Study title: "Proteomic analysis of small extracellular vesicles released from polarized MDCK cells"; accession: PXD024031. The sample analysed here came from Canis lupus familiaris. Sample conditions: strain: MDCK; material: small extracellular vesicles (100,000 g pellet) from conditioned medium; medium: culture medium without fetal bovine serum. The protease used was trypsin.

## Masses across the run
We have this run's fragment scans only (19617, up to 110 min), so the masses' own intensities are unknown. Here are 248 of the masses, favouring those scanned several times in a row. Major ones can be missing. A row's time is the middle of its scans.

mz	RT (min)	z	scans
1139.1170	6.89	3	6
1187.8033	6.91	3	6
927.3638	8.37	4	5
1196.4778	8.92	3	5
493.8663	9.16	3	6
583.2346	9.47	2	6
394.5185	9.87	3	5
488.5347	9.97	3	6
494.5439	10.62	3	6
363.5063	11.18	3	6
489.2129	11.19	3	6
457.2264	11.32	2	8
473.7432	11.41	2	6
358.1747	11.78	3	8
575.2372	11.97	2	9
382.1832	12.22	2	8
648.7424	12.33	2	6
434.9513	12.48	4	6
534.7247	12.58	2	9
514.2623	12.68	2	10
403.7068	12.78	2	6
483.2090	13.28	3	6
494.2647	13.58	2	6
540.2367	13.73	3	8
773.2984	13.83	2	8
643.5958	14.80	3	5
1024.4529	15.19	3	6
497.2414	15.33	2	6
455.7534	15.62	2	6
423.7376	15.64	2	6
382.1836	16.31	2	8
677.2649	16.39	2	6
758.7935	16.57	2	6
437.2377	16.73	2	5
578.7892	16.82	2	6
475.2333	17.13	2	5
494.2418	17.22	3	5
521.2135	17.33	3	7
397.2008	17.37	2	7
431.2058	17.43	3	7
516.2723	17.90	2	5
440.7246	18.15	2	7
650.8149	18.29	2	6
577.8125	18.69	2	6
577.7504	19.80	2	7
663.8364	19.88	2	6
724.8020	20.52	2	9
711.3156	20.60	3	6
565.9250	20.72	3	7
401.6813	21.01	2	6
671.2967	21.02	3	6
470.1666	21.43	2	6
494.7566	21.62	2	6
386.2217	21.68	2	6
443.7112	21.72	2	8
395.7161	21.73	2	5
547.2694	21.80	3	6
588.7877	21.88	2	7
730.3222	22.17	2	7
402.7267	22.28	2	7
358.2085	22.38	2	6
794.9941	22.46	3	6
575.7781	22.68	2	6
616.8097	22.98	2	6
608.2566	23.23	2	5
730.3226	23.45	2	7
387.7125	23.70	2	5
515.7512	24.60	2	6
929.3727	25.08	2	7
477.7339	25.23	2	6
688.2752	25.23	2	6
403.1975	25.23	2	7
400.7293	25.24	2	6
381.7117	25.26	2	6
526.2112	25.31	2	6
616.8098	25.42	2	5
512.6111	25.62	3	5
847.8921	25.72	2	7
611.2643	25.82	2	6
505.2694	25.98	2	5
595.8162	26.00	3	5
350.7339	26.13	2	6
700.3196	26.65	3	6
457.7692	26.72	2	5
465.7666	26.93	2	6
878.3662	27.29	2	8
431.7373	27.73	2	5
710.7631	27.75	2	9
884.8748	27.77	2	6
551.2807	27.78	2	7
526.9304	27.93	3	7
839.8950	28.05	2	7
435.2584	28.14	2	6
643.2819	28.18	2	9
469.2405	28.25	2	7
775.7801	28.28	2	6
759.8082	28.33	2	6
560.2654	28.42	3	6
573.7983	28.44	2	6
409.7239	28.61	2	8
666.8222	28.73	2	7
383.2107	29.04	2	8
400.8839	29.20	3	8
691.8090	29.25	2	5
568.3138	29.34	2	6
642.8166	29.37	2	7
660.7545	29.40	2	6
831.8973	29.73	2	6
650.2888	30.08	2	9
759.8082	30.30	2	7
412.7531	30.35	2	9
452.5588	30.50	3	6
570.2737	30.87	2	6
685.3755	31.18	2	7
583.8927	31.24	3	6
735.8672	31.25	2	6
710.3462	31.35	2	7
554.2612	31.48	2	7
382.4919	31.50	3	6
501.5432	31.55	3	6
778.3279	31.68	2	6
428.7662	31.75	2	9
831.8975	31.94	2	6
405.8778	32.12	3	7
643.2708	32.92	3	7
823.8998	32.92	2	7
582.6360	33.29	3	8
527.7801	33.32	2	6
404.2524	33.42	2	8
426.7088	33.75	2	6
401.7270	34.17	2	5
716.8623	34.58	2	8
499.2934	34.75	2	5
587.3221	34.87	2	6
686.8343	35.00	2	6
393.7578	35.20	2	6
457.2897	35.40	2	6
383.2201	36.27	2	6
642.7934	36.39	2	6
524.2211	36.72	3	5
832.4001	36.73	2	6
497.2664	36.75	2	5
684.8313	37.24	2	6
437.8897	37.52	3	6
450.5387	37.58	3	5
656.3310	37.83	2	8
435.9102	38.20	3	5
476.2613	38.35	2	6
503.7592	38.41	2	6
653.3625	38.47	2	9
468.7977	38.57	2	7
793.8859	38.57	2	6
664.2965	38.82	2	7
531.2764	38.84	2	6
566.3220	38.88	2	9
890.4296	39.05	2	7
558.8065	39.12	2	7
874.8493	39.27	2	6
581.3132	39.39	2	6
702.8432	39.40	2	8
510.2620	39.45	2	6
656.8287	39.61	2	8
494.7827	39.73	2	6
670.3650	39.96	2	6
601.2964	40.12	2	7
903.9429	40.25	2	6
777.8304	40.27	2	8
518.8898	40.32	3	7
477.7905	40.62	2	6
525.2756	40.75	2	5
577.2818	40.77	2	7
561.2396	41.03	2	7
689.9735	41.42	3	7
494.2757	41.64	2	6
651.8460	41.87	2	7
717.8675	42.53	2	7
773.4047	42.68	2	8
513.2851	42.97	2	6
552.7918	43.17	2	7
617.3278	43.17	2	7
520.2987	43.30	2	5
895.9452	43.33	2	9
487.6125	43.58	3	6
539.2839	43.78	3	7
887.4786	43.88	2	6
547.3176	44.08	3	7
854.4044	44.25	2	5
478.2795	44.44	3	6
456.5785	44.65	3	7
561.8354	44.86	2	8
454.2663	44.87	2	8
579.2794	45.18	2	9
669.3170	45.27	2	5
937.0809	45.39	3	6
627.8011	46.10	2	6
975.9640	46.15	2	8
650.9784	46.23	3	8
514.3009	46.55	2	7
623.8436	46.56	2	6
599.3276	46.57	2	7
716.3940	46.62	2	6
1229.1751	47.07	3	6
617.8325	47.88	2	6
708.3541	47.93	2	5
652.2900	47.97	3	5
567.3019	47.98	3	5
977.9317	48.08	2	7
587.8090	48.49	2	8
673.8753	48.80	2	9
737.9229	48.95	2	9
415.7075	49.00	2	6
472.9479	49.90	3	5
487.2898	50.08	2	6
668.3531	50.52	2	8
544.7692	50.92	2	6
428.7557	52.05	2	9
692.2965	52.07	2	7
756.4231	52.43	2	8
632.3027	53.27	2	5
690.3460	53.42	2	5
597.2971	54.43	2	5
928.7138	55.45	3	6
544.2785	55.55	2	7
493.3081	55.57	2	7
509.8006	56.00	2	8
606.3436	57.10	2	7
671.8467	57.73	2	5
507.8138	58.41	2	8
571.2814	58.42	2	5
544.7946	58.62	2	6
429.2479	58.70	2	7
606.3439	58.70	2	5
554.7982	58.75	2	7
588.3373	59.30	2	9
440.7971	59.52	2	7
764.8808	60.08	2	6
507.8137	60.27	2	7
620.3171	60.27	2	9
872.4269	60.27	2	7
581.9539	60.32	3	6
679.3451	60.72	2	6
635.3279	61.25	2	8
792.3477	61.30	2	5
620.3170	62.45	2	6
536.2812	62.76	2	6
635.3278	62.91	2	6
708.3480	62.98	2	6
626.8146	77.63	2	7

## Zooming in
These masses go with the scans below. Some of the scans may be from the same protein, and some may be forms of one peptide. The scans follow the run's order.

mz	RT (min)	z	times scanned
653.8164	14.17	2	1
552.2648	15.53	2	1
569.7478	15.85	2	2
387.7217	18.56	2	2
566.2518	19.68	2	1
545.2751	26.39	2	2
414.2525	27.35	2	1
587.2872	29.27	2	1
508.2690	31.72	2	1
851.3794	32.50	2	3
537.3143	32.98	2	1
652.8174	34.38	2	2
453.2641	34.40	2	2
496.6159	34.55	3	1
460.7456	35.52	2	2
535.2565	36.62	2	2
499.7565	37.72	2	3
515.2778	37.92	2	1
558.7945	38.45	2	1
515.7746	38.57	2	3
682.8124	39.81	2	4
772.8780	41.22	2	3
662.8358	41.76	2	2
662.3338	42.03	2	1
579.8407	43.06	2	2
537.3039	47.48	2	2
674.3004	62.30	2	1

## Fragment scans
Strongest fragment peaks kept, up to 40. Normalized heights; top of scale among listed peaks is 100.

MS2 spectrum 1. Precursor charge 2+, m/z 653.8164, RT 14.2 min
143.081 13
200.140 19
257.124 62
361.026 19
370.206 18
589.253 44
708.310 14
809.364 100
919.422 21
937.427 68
Assignments: 143.081 -> b2, 257.124 -> b3, 370.206 -> b4, 708.310 -> y6, 809.364 -> y7, 919.422 -> y8-H2O, 937.427 -> y8
Suggested sequence: AANIQTSESETR (90%)
Source protein: Pleckstrin homology domain-containing family H member 2 (PLEKHH2, A0A8C0TBD8)

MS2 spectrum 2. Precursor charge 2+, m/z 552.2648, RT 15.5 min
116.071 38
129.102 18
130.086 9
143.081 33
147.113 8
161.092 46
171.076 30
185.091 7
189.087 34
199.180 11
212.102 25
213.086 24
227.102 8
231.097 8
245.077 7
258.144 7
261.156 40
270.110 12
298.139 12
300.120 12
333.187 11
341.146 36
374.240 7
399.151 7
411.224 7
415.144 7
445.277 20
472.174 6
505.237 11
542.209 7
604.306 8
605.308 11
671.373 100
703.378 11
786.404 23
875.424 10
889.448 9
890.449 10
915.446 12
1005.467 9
Assignments: 129.102 -> y1-H2O, 130.086 -> y1-NH3, 147.113 -> y1, 161.092 -> a2, 171.076 -> b2-H2O, 185.091 -> int. DP-CO, 189.087 -> b2, 213.086 -> int. DP, 227.102 -> int. PE, 231.097 -> int. TE, 245.077 -> int. ED, 261.156 -> y2, 298.139 -> int. PEA, 300.120 -> b3-H2O, 374.240 -> y3, 411.224 -> int. PEAI, 415.144 -> b4-H2O, 445.277 -> y4, 671.373 -> y6, 786.404 -> y7, 915.446 -> y8
Suggested sequence: STEDPEAINK (99%)
Source protein: Transmembrane protease serine (LOC482176, A0A8P0N5S4)

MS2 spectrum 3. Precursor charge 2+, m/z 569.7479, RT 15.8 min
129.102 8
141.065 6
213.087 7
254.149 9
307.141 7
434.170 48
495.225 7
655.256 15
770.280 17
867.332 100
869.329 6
Assignments: 129.102 -> y1-H2O, 141.065 -> b2-H2O, 213.087 -> int. PD, 254.149 -> b3-H2O, 307.141 -> y2, 434.170 -> y7^2, 495.225 -> y4, 655.256 -> y5, 770.280 -> y6, 867.332 -> y7
Suggested sequence: GTIPDC[Carbamidomethyl]STC[Carbamidomethyl]K (99%)
Source protein: Integrin alpha-1 (ITGA1, A0A8C0R9C3)

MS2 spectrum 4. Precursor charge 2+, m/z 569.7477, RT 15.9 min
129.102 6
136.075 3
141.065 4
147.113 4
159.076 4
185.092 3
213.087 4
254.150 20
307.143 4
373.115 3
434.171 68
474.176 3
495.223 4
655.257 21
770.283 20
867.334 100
The same precursor as scan 3 and at about the same time. The peaks in common include that scan's y2, y4, y5, y6, y7 and y7^2.
Assignments: 129.102 -> y1-H2O, 141.065 -> b2-H2O, 147.113 -> y1, 159.076 -> b2, 185.092 -> int. PD-CO, 213.087 -> int. PD, 254.150 -> b3-H2O, 307.143 -> y2, 373.115 -> int. PDC[Carbamidomethyl], 434.171 -> y7^2, 495.223 -> y4, 655.257 -> y5, 770.283 -> y6, 867.334 -> y7
Suggested sequence: GTIPDC[Carbamidomethyl]STC[Carbamidomethyl]K (99%)
Source protein: Integrin alpha-1 (ITGA1, A0A8C0R9C3)

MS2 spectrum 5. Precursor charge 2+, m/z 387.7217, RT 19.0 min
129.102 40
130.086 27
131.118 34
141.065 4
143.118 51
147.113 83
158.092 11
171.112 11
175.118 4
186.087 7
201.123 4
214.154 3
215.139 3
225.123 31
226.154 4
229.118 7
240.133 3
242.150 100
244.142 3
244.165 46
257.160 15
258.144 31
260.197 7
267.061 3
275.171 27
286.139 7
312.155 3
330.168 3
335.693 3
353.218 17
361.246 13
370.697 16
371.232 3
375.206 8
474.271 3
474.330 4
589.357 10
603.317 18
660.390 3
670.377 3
Assignments: 129.102 -> y1-H2O, 130.086 -> y1-NH3, 147.113 -> y1, 158.092 -> a2, 186.087 -> b2, 260.197 -> y2, 312.155 -> int. DIT-H2O, 330.168 -> int. DIT, 361.246 -> y3, 474.330 -> y4, 589.357 -> y5, 660.390 -> y6
Suggested sequence: NADITLK (99%)
Source protein: Integrin alpha-2 (ITGA2, A0A8C0S0G4)

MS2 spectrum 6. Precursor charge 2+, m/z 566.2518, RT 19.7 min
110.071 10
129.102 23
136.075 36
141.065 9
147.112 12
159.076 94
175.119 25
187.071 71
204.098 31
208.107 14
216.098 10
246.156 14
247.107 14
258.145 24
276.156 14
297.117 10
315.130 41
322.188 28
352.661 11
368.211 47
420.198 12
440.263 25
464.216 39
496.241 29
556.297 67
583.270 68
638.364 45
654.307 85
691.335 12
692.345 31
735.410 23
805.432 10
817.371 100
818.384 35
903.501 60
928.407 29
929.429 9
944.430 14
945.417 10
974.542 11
Assignments: 129.102 -> y1-H2O, 136.075 -> imm(Y), 147.112 -> y1, 159.076 -> a2, 187.071 -> b2, 216.098 -> int. ASG, 258.145 -> y2-H2O, 276.156 -> y2, 297.117 -> b3-H2O, 315.130 -> b3, 464.216 -> y8-H2O^2, 496.241 -> y4, 583.270 -> y5, 654.307 -> y6, 817.371 -> y7, 928.407 -> y8-NH3, 945.417 -> y8
Suggested sequence: DAQYASGYEK (99%)
Source protein: Complement factor B (CFB, A0A8C0RS56)

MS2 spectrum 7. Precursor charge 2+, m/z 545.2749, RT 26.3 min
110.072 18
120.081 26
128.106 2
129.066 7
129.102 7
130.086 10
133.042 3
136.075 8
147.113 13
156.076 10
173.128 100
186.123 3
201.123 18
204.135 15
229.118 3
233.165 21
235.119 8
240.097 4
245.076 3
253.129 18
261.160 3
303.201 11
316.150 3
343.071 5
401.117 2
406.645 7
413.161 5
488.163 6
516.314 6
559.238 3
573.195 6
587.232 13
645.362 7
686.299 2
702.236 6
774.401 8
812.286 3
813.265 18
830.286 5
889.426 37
Assignments: 129.102 -> y1-H2O, 130.086 -> y1-NH3, 147.113 -> y1, 173.128 -> a2, 186.123 -> y2-H2O, 201.123 -> b2, 204.135 -> y2, 229.118 -> int. LD, 245.076 -> int. DE, 303.201 -> y3, 316.150 -> b3, 488.163 -> int. DEEN, 516.314 -> y5, 645.362 -> y6, 774.401 -> y7, 889.426 -> y8
Suggested sequence: SLDEENVVGK (99%)
Source protein: Phospholipid scramblase 1 (PLSCR1, A0A8P0P533)

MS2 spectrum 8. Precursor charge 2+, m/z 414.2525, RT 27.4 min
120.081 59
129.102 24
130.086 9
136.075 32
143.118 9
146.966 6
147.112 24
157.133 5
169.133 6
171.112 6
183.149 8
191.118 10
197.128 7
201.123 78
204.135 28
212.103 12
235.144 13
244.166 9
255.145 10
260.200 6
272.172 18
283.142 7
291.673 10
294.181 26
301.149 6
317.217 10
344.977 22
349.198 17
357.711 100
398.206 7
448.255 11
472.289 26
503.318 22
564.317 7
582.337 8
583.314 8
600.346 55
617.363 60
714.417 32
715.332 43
Assignments: 129.102 -> y1-H2O, 130.086 -> y1-NH3, 143.118 -> int. LG-CO, 147.112 -> y1, 171.112 -> int. LG, 183.149 -> a2, 204.135 -> y2, 212.103 -> int. PN, 283.142 -> int. NSV-H2O, 301.149 -> int. NSV, 317.217 -> y3, 349.198 -> y7-NH3^2, 357.711 -> y7^2, 398.206 -> int. PNSV, 503.318 -> y5, 617.363 -> y6, 714.417 -> y7
Suggested sequence: LPNSVLGK (95%)
Source protein: EH domain containing 4 (EHD4, A0A8C0SCG2)

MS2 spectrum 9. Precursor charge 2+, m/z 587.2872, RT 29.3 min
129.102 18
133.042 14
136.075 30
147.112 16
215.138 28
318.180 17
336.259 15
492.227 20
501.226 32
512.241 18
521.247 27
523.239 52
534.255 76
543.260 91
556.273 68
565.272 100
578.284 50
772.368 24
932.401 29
Assignments: nothing assigned
Suggested sequence: no confident match

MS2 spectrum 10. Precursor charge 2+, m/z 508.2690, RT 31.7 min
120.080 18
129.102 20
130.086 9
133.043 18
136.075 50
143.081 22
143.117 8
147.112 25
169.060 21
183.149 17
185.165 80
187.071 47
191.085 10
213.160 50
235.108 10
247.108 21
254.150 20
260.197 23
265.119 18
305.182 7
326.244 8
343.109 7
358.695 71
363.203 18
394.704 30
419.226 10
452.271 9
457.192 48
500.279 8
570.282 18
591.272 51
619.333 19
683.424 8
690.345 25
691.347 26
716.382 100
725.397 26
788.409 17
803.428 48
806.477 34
Assignments: 129.102 -> y1-H2O, 130.086 -> y1-NH3, 147.112 -> y1, 169.060 -> b2-H2O, 187.071 -> b2, 260.197 -> y2, 358.695 -> y6^2, 457.192 -> int. PTEE, 619.333 -> y5, 716.382 -> y6
Suggested sequence: EGIPTEEIK (98%)
Source protein: Utrophin (Q5JCF5)

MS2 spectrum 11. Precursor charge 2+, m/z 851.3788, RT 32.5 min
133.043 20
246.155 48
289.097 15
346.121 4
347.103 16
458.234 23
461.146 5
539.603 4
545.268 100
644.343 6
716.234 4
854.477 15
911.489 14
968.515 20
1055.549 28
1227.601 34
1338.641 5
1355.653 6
Assignments: 133.043 -> imm(C(cam)), 246.155 -> y2, 289.097 -> int. C[Carbamidomethyl]Q, 346.121 -> int. C[Carbamidomethyl]QG, 347.103 -> b3, 458.234 -> y4, 461.146 -> int. C[Carbamidomethyl]QGD, 545.268 -> y5, 644.343 -> y6, 716.234 -> b7-H2O, 854.477 -> y8, 911.489 -> y9, 968.515 -> y10, 1055.549 -> y11, 1227.601 -> y13, 1338.641 -> y14-NH3, 1355.653 -> y14
Suggested sequence: DAC[Carbamidomethyl]QGDSGGPLVSPDAR (99%)
Source protein: Transmembrane protease serine (LOC482176, A0A8P0N5S4)

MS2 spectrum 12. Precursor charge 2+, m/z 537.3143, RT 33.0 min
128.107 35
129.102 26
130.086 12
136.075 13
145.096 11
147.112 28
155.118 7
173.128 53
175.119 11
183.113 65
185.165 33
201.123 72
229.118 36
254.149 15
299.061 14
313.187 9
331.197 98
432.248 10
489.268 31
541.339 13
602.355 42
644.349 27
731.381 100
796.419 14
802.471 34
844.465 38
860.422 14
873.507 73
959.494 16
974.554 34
Assignments: 129.102 -> y1-H2O, 130.086 -> y1-NH3, 147.112 -> y1, 173.128 -> a2, 183.113 -> b2-H2O, 201.123 -> b2, 254.149 -> b3-H2O, 313.187 -> y3-H2O, 331.197 -> y3, 432.248 -> y4, 489.268 -> y5, 602.355 -> y6, 802.471 -> y8, 873.507 -> y9, 974.554 -> y10
Suggested sequence: VTASLLGTPSK (99%)
Source protein: Serine/threonine-protein kinase MRCK beta (CDC42BPB, A0A8C0S663)

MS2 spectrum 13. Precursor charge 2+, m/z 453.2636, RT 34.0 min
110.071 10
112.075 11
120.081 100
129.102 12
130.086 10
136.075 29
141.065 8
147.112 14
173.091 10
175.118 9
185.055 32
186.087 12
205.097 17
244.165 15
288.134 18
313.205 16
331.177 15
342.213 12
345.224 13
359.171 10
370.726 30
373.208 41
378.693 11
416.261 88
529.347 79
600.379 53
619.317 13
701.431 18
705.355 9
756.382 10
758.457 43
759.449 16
Assignments: 120.081 -> imm(F), 173.091 -> int. TA, 175.118 -> y1, 205.097 -> b2, 288.134 -> b3-H2O, 342.213 -> y7-H2O^2, 345.224 -> y3, 359.171 -> b4-H2O, 370.726 -> y8-H2O^2, 416.261 -> y4, 529.347 -> y5, 600.379 -> y6, 701.431 -> y7, 758.457 -> y8
Suggested sequence: FGTAIAAVR (99%)
Source protein: Integrin alpha-1 (ITGA1, A0A8C0R9C3)

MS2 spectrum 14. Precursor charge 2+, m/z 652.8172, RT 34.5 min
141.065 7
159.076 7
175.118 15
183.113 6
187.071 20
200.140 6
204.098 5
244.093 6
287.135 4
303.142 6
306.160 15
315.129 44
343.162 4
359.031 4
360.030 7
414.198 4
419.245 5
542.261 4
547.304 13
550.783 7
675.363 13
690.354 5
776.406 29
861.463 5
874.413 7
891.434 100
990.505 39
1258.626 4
Assignments: 159.076 -> a2, 175.118 -> y1, 187.071 -> b2, 244.093 -> int. DQ, 287.135 -> a3, 306.160 -> y2, 315.129 -> b3, 343.162 -> int. DQV, 414.198 -> b4, 419.245 -> y3, 547.304 -> y4, 550.783 -> y9-H2O^2, 675.363 -> y5, 776.406 -> y6, 874.413 -> y7-NH3, 891.434 -> y7, 990.505 -> y8
Suggested sequence: ADQVDTQQLMR (99%)
Source protein: EH domain containing 4 (EHD4, A0A8C0SCG2)

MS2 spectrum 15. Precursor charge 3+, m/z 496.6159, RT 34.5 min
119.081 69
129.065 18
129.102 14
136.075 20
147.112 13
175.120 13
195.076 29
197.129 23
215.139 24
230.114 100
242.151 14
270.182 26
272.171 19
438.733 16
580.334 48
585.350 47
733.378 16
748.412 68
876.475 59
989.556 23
Assignments: 136.075 -> imm(Y), 175.120 -> y1, 230.114 -> b2, 242.151 -> int. IQ, 270.182 -> int. VGL, 272.171 -> y2, 580.334 -> y10^2, 585.350 -> y5, 748.412 -> y6, 876.475 -> y7, 989.556 -> y8
Suggested sequence: TQVGLIQYANKPR (99%)
Source protein: Integrin alpha-2 (ITGA2, A0A8C0S0G4)

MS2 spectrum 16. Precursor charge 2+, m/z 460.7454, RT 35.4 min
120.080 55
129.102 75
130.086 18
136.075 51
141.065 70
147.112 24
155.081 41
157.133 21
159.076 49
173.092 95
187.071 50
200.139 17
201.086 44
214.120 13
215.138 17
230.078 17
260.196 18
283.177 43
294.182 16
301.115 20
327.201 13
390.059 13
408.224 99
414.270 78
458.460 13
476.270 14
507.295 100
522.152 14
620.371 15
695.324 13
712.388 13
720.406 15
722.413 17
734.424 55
Assignments: 120.080 -> imm(F), 129.102 -> y1-H2O, 130.086 -> y1-NH3, 147.112 -> y1, 159.076 -> a2, 187.071 -> b2, 214.120 -> int. VN, 230.078 -> int. DN, 294.182 -> y2, 301.115 -> b3, 327.201 -> int. NLV, 408.224 -> y3, 507.295 -> y4, 620.371 -> y5, 734.424 -> y6
Suggested sequence: ADNLVNFK (99%)
Source protein: Integrin alpha-2 (ITGA2, A0A8C0S0G4)

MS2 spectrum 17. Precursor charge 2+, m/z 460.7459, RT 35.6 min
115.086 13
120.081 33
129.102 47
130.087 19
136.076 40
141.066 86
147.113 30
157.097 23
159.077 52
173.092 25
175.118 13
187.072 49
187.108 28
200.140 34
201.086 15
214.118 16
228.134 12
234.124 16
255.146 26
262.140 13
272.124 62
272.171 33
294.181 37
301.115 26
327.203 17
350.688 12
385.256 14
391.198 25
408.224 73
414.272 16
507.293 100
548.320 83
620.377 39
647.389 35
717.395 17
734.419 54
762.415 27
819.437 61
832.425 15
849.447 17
Same precursor as scan 16 and at about the same time. Recurring here: that scan's b2, b3, y1, y2, y3, y4, y5 and y6.
Assignments: 120.081 -> imm(F), 129.102 -> y1-H2O, 130.087 -> y1-NH3, 147.113 -> y1, 159.077 -> a2, 187.072 -> b2, 200.140 -> int. NL-CO, 214.118 -> int. VN, 228.134 -> int. NL, 294.181 -> y2, 301.115 -> b3, 327.203 -> int. NLV, 391.198 -> y3-NH3, 408.224 -> y3, 507.293 -> y4, 620.377 -> y5, 717.395 -> y6-NH3, 734.419 -> y6, 832.425 -> y7-NH3, 849.447 -> y7
Suggested sequence: ADNLVNFK (99%)
Source protein: Integrin alpha-2 (ITGA2, A0A8C0S0G4)
Likely interfering peptide: VGDVYIPR, charge 2, m/z 459.76; its peaks: 157.097 -> b2, 175.118 -> y1, 272.124 -> b3, 272.171 -> y2, 385.256 -> y3, 548.320 -> y4, 647.389 -> y5, 762.415 -> y6, 819.437 -> y7

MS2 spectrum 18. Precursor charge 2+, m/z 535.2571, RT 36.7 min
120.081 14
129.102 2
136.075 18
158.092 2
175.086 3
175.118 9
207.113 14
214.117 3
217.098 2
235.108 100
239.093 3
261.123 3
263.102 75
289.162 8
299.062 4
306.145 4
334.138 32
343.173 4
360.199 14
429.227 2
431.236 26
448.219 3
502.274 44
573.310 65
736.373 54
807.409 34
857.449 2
Assignments: 120.081 -> imm(F), 136.075 -> imm(Y), 158.092 -> y1-NH3, 175.118 -> y1, 214.117 -> int. AAA, 235.108 -> a2, 263.102 -> b2, 289.162 -> y3, 306.145 -> a3, 334.138 -> b3, 343.173 -> y4-NH3, 360.199 -> y4, 431.236 -> y5, 502.274 -> y6, 573.310 -> y7, 736.373 -> y8, 807.409 -> y9
Suggested sequence: DFAYAAAAGGR (99%)
Source protein: Integrin alpha-2 (ITGA2, A0A8C0S0G4)

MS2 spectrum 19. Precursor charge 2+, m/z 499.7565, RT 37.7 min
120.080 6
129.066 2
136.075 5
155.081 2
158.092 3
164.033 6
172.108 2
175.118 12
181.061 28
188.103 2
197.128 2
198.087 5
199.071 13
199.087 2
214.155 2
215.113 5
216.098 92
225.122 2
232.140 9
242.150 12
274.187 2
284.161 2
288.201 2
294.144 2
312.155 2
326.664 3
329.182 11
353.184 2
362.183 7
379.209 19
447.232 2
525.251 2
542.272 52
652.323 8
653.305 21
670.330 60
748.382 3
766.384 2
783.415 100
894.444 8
Assignments: 120.080 -> imm(F), 136.075 -> imm(Y), 158.092 -> y1-NH3, 175.118 -> y1, 188.103 -> a2, 198.087 -> b2-H2O, 199.071 -> b2-NH3, 214.155 -> int. QL-CO, 215.113 -> y2-NH3, 216.098 -> b2, 232.140 -> y2, 242.150 -> int. QL, 312.155 -> b3-NH3, 329.182 -> b3, 362.183 -> y3-NH3, 379.209 -> y3, 525.251 -> y4-NH3, 542.272 -> y4, 653.305 -> y5-NH3, 670.330 -> y5, 766.384 -> y6-NH3, 783.415 -> y6, 894.444 -> y7-NH3
Suggested sequence: SQLQYFGR (99%)
Source protein: Integrin alpha-2 (ITGA2, A0A8C0S0G4)

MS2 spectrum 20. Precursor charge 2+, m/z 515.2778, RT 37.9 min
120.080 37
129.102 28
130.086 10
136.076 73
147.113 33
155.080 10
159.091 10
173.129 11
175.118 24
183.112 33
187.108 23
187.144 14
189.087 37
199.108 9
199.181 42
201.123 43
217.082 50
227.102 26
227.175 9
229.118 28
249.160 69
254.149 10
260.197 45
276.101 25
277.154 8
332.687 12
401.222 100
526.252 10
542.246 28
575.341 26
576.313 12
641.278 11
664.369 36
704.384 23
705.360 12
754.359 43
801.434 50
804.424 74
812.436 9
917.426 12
Assignments: 129.102 -> y1-H2O, 130.086 -> y1-NH3, 147.113 -> y1, 201.123 -> a2, 229.118 -> b2, 260.197 -> y2, 401.222 -> y7^2, 542.246 -> b5, 575.341 -> y5, 704.384 -> y6, 801.434 -> y7
Suggested sequence: LDPESVEIK (70%); alternatively LDPESVELK (25%)
Leucine and isoleucine cannot be told apart here.
Source protein: Transmembrane protease serine (LOC482176, A0A8P0N5S4)

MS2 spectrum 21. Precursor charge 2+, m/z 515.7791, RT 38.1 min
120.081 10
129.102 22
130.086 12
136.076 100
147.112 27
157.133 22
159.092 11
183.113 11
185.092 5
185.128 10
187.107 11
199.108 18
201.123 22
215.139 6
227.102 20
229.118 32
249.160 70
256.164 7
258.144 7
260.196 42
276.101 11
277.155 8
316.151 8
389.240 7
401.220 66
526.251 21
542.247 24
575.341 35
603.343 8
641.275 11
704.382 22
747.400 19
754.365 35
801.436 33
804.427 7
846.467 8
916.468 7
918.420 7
Assignments: 129.102 -> y1-H2O, 130.086 -> y1-NH3, 147.112 -> y1, 187.107 -> int. SV, 199.108 -> int. PE-CO, 201.123 -> a2, 227.102 -> int. PE, 229.118 -> b2, 260.196 -> y2, 316.151 -> int. ESV, 389.240 -> y3, 401.220 -> y7^2, 542.247 -> b5, 575.341 -> y5, 704.382 -> y6, 801.436 -> y7, 916.468 -> y8
Suggested sequence: LDPESVEIK picked at isotope +1 (50%); alternatively LDPESVELK picked at isotope +1 (50%)
Leucine and isoleucine cannot be told apart here.
Source protein: Transmembrane protease serine (LOC482176, A0A8P0N5S4)

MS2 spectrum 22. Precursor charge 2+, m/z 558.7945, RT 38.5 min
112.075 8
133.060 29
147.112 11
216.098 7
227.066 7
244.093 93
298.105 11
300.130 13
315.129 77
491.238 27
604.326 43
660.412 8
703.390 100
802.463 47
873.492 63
Assignments: 216.098 -> a2, 227.066 -> b2-NH3, 244.093 -> b2, 298.105 -> b3-NH3, 315.129 -> b3, 491.238 -> y4, 604.326 -> y5, 703.390 -> y6, 802.463 -> y7, 873.492 -> y8
Suggested sequence: DQAVVLMNAR (99%)
Source protein: Utrophin (Q5JCF5)

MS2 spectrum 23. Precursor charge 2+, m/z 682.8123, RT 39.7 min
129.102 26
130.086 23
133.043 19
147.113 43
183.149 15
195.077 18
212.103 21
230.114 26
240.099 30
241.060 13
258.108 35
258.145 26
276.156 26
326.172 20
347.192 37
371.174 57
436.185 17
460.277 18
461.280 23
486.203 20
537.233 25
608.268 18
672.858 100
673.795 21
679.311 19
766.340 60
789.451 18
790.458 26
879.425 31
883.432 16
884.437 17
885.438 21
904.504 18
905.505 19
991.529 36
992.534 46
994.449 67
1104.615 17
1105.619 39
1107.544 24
Assignments: 129.102 -> y1-H2O, 130.086 -> y1-NH3, 133.043 -> a1, 147.113 -> y1, 212.103 -> int. SAA-H2O, 230.114 -> int. SAA, 258.145 -> y2-H2O, 276.156 -> y2, 326.172 -> int. PID, 371.174 -> b3, 436.185 -> y3, 486.203 -> b4, 537.233 -> y4, 608.268 -> y5, 679.311 -> y6, 766.340 -> y7, 879.425 -> y8, 994.449 -> y9, 1107.544 -> y10
Suggested sequence: C[Carbamidomethyl]PIDLSAATC[Carbamidomethyl]EK (99%)
Source protein: Integrin alpha-2 (ITGA2, A0A8C0S0G4)

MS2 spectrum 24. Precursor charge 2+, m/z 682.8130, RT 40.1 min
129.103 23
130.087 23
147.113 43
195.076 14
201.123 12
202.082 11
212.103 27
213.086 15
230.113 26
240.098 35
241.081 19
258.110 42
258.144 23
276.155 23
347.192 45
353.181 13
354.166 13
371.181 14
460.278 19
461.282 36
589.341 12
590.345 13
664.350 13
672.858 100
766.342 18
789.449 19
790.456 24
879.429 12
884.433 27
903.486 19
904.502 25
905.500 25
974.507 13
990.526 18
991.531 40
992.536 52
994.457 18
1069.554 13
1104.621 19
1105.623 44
The same precursor as scan 23 and at about the same time. The peaks in common include that scan's b3, y1, y2, y7, y8 and y9.
Assignments: 129.103 -> y1-H2O, 130.087 -> y1-NH3, 147.113 -> y1, 258.144 -> y2-H2O, 276.155 -> y2, 371.181 -> b3, 766.342 -> y7, 879.429 -> y8, 994.457 -> y9
Suggested sequence: C[Carbamidomethyl]PIDLSAATC[Carbamidomethyl]EK (90%)
Source protein: Integrin alpha-2 (ITGA2, A0A8C0S0G4)

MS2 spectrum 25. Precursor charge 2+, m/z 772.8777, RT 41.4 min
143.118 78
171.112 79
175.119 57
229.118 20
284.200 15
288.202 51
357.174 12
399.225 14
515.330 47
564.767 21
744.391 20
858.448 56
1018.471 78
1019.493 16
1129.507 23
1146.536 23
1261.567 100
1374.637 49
Assignments: 143.118 -> a2, 171.112 -> b2, 175.119 -> y1, 229.118 -> int. ID, 284.200 -> b3, 288.202 -> y2, 357.174 -> int. IDQ, 399.225 -> b4, 515.330 -> y4, 564.767 -> y9-H2O^2, 744.391 -> y6, 858.448 -> y7, 1018.471 -> y8, 1129.507 -> y9-NH3, 1146.536 -> y9, 1261.567 -> y10, 1374.637 -> y11
Suggested sequence: AVIDQC[Carbamidomethyl]NNDNILR (99%)
Source protein: Integrin alpha-2 (ITGA2, A0A8C0S0G4)

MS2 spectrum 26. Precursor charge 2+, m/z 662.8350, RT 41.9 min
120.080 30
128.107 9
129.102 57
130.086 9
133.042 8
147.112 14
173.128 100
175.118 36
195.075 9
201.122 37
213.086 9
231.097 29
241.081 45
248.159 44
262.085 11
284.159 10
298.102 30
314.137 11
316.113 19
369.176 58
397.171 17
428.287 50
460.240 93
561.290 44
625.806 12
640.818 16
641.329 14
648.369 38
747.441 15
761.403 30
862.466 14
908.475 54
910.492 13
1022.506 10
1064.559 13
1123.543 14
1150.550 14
Assignments: 129.102 -> y1-H2O, 130.086 -> y1-NH3, 133.042 -> imm(C(cam)), 147.112 -> y1, 173.128 -> a2, 201.122 -> b2, 284.159 -> b3-H2O, 428.287 -> y4, 648.369 -> y6, 747.441 -> y7, 862.466 -> y8, 1022.506 -> y9, 1123.543 -> y10
Suggested sequence: TVTC[Carbamidomethyl]DVGYPALK picked at isotope +1 (99%)
Source protein: Integrin alpha-2 (ITGA2, A0A8C0S0G4)

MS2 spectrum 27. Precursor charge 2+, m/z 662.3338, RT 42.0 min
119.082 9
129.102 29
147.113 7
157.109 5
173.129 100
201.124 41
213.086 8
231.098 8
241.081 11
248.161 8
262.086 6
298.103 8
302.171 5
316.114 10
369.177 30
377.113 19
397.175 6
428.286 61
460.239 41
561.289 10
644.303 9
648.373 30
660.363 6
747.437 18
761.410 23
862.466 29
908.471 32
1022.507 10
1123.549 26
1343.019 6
Assignments: 129.102 -> y1-H2O, 147.113 -> y1, 173.129 -> a2, 201.124 -> b2, 262.086 -> int. TC[Carbamidomethyl], 302.171 -> b3, 377.113 -> int. TC[Carbamidomethyl]D, 428.286 -> y4, 648.373 -> y6, 747.437 -> y7, 862.466 -> y8, 1022.507 -> y9, 1123.549 -> y10
Suggested sequence: TVTC[Carbamidomethyl]DVGYPALK (99%)
Source protein: Integrin alpha-2 (ITGA2, A0A8C0S0G4)

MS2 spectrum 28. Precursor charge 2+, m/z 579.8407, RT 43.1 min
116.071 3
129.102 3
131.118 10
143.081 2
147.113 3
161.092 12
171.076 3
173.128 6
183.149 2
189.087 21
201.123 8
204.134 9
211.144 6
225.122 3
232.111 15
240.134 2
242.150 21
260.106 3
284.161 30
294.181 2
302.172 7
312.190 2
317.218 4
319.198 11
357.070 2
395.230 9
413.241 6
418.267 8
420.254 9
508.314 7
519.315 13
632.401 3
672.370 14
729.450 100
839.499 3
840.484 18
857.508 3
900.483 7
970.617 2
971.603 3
Assignments: 129.102 -> y1-H2O, 147.113 -> y1, 161.092 -> a2, 171.076 -> b2-H2O, 173.128 -> int. SL-CO, 183.149 -> int. PI-CO, 189.087 -> b2, 201.123 -> int. SL, 204.134 -> y2, 211.144 -> int. PI, 242.150 -> int. LQ, 284.161 -> b3-H2O, 294.181 -> int. PIT-H2O, 302.172 -> b3, 312.190 -> int. PIT, 317.218 -> y3, 413.241 -> int. PITT, 418.267 -> y4, 420.254 -> y8-H2O^2, 519.315 -> y5, 632.401 -> y6, 729.450 -> y7, 839.499 -> y8-H2O, 840.484 -> y8-NH3, 857.508 -> y8
Suggested sequence: TSLQPITTLGK (99%)
Source protein: Inactive tyrosine-protein kinase 7 (PTK7, A0A8C0QD72)

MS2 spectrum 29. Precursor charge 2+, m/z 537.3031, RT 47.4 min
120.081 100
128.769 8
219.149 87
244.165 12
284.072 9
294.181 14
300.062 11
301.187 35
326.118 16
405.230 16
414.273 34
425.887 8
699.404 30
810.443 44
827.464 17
Assignments: 120.081 -> imm(F), 219.149 -> a2, 244.165 -> y2, 301.187 -> y3, 405.230 -> y8-H2O^2, 414.273 -> y4, 699.404 -> y7, 810.443 -> y8-NH3, 827.464 -> y8
Suggested sequence: FVQGLDIGPK (99%)
Source protein: Integrin alpha-2 (ITGA2, A0A8C0S0G4)

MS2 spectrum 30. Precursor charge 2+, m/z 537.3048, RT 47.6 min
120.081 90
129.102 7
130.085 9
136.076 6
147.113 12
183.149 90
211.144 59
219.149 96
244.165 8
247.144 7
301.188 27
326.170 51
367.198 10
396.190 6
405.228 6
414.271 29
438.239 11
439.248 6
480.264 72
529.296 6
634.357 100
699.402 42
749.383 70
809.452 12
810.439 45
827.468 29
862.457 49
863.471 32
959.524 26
The same precursor as scan 29 and at about the same time. Recurring here: that scan's y2, y3, y4, y7 and y8.
Assignments: 120.081 -> imm(F), 129.102 -> y1-H2O, 130.085 -> y1-NH3, 147.113 -> y1, 219.149 -> a2, 244.165 -> y2, 247.144 -> b2, 301.188 -> y3, 405.228 -> y8-H2O^2, 414.271 -> y4, 529.296 -> y5, 699.402 -> y7, 809.452 -> y8-H2O, 810.439 -> y8-NH3, 827.468 -> y8
Suggested sequence: FVQGLDIGPK (99%)
Source protein: Integrin alpha-2 (ITGA2, A0A8C0S0G4)

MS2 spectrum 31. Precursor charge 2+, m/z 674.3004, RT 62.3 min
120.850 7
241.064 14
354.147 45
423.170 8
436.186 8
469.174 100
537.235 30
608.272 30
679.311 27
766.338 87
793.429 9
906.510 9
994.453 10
Against scan 23, the neutral mass is about 17.02 Da lighter. Shared peaks include scan 23's y3, y4, y5, y6, y7 and y9. Moved by the same mass: scan 23's b3 to 354.147, b4 to 469.174.
Assignments: 241.064 -> b2, 354.147 -> b3, 436.186 -> y3, 469.174 -> b4, 537.235 -> y4, 608.272 -> y5, 679.311 -> y6, 766.338 -> y7, 994.453 -> y9
Suggested sequence: C[Pyro-carbamidomethyl]PIDLSAATC[Carbamidomethyl]EK (75%)
Source protein: Integrin alpha-2 (ITGA2, A0A8C0S0G4), if the peptide is right

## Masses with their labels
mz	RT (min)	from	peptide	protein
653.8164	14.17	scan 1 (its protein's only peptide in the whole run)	AANIQTSESETR	PLEKHH2 (rests on one peptide)
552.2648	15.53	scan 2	STEDPEAINK	Transmembrane protease serine (A0A8P0N5S4)
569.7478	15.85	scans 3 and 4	GTIPDC[Carbamidomethyl]STC[Carbamidomethyl]K	ITGA1
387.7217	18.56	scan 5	NADITLK	ITGA2
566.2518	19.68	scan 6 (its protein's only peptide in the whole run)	DAQYASGYEK	CFB (rests on one peptide)
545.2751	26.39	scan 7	SLDEENVVGK	PLSCR1
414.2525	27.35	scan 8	LPNSVLGK	EHD4
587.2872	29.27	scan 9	unknown	-
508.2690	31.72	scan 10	EGIPTEEIK	Utrophin (Q5JCF5)
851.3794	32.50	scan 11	DAC[Carbamidomethyl]QGDSGGPLVSPDAR	Transmembrane protease serine (A0A8P0N5S4)
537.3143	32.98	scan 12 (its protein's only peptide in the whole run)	VTASLLGTPSK	CDC42BPB (rests on one peptide)
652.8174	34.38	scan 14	ADQVDTQQLMR	EHD4
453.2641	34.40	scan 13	FGTAIAAVR	ITGA1
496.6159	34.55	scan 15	TQVGLIQYANKPR	ITGA2
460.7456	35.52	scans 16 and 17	ADNLVNFK	ITGA2
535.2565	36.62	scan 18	DFAYAAAAGGR	ITGA2
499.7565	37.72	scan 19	SQLQYFGR	ITGA2
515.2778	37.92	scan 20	LDPESVEIK (I or L uncertain)	Transmembrane protease serine (A0A8P0N5S4)
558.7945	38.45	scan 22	DQAVVLMNAR	Utrophin (Q5JCF5)
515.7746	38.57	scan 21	LDPESVEIK picked at isotope +1 (I or L uncertain)	Transmembrane protease serine (A0A8P0N5S4)
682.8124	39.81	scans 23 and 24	C[Carbamidomethyl]PIDLSAATC[Carbamidomethyl]EK	ITGA2
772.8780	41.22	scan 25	AVIDQC[Carbamidomethyl]NNDNILR	ITGA2
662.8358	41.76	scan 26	TVTC[Carbamidomethyl]DVGYPALK picked at isotope +1	ITGA2
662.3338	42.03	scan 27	TVTC[Carbamidomethyl]DVGYPALK	ITGA2
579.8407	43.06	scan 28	TSLQPITTLGK	PTK7
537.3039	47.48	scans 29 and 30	FVQGLDIGPK	ITGA2
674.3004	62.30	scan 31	C[Pyro-carbamidomethyl]PIDLSAATC[Carbamidomethyl]EK (uncertain)	ITGA2, if the peptide is right

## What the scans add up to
- Scans 2, 11, 20 and 21: 3 peptides of Transmembrane protease serine (LOC482176, A0A8P0N5S4). These scans cover residues 126-135, 154-162 and 366-382 of its 431 residues.
- Scans 3, 4 and 13: 2 peptides of Integrin alpha-1 (ITGA1, A0A8C0R9C3). These scans cover residues 599-607 and 1086-1095 of its 1208 residues.
- Scans 5, 15, 16, 17, 18, 19, 23, 24, 25, 26, 27, 29 and 30: 9 peptides of Integrin alpha-2 (ITGA2, A0A8C0S0G4). These scans cover residues 81-92, 196-205, 207-219, 259-269, 292-304, 611-618, 670-676, 871-882 and 920-927 of its 1179 residues. Scan 31 may belong here too.
- Scans 8 and 14: 2 peptides of EH domain containing 4 (EHD4, A0A8C0SCG2). These scans cover residues 224-234 and 479-486 of its 541 residues.
- Scans 10 and 22: 2 peptides of Utrophin (Q5JCF5). These scans cover residues 762-770 and 1708-1717 of its 3432 residues.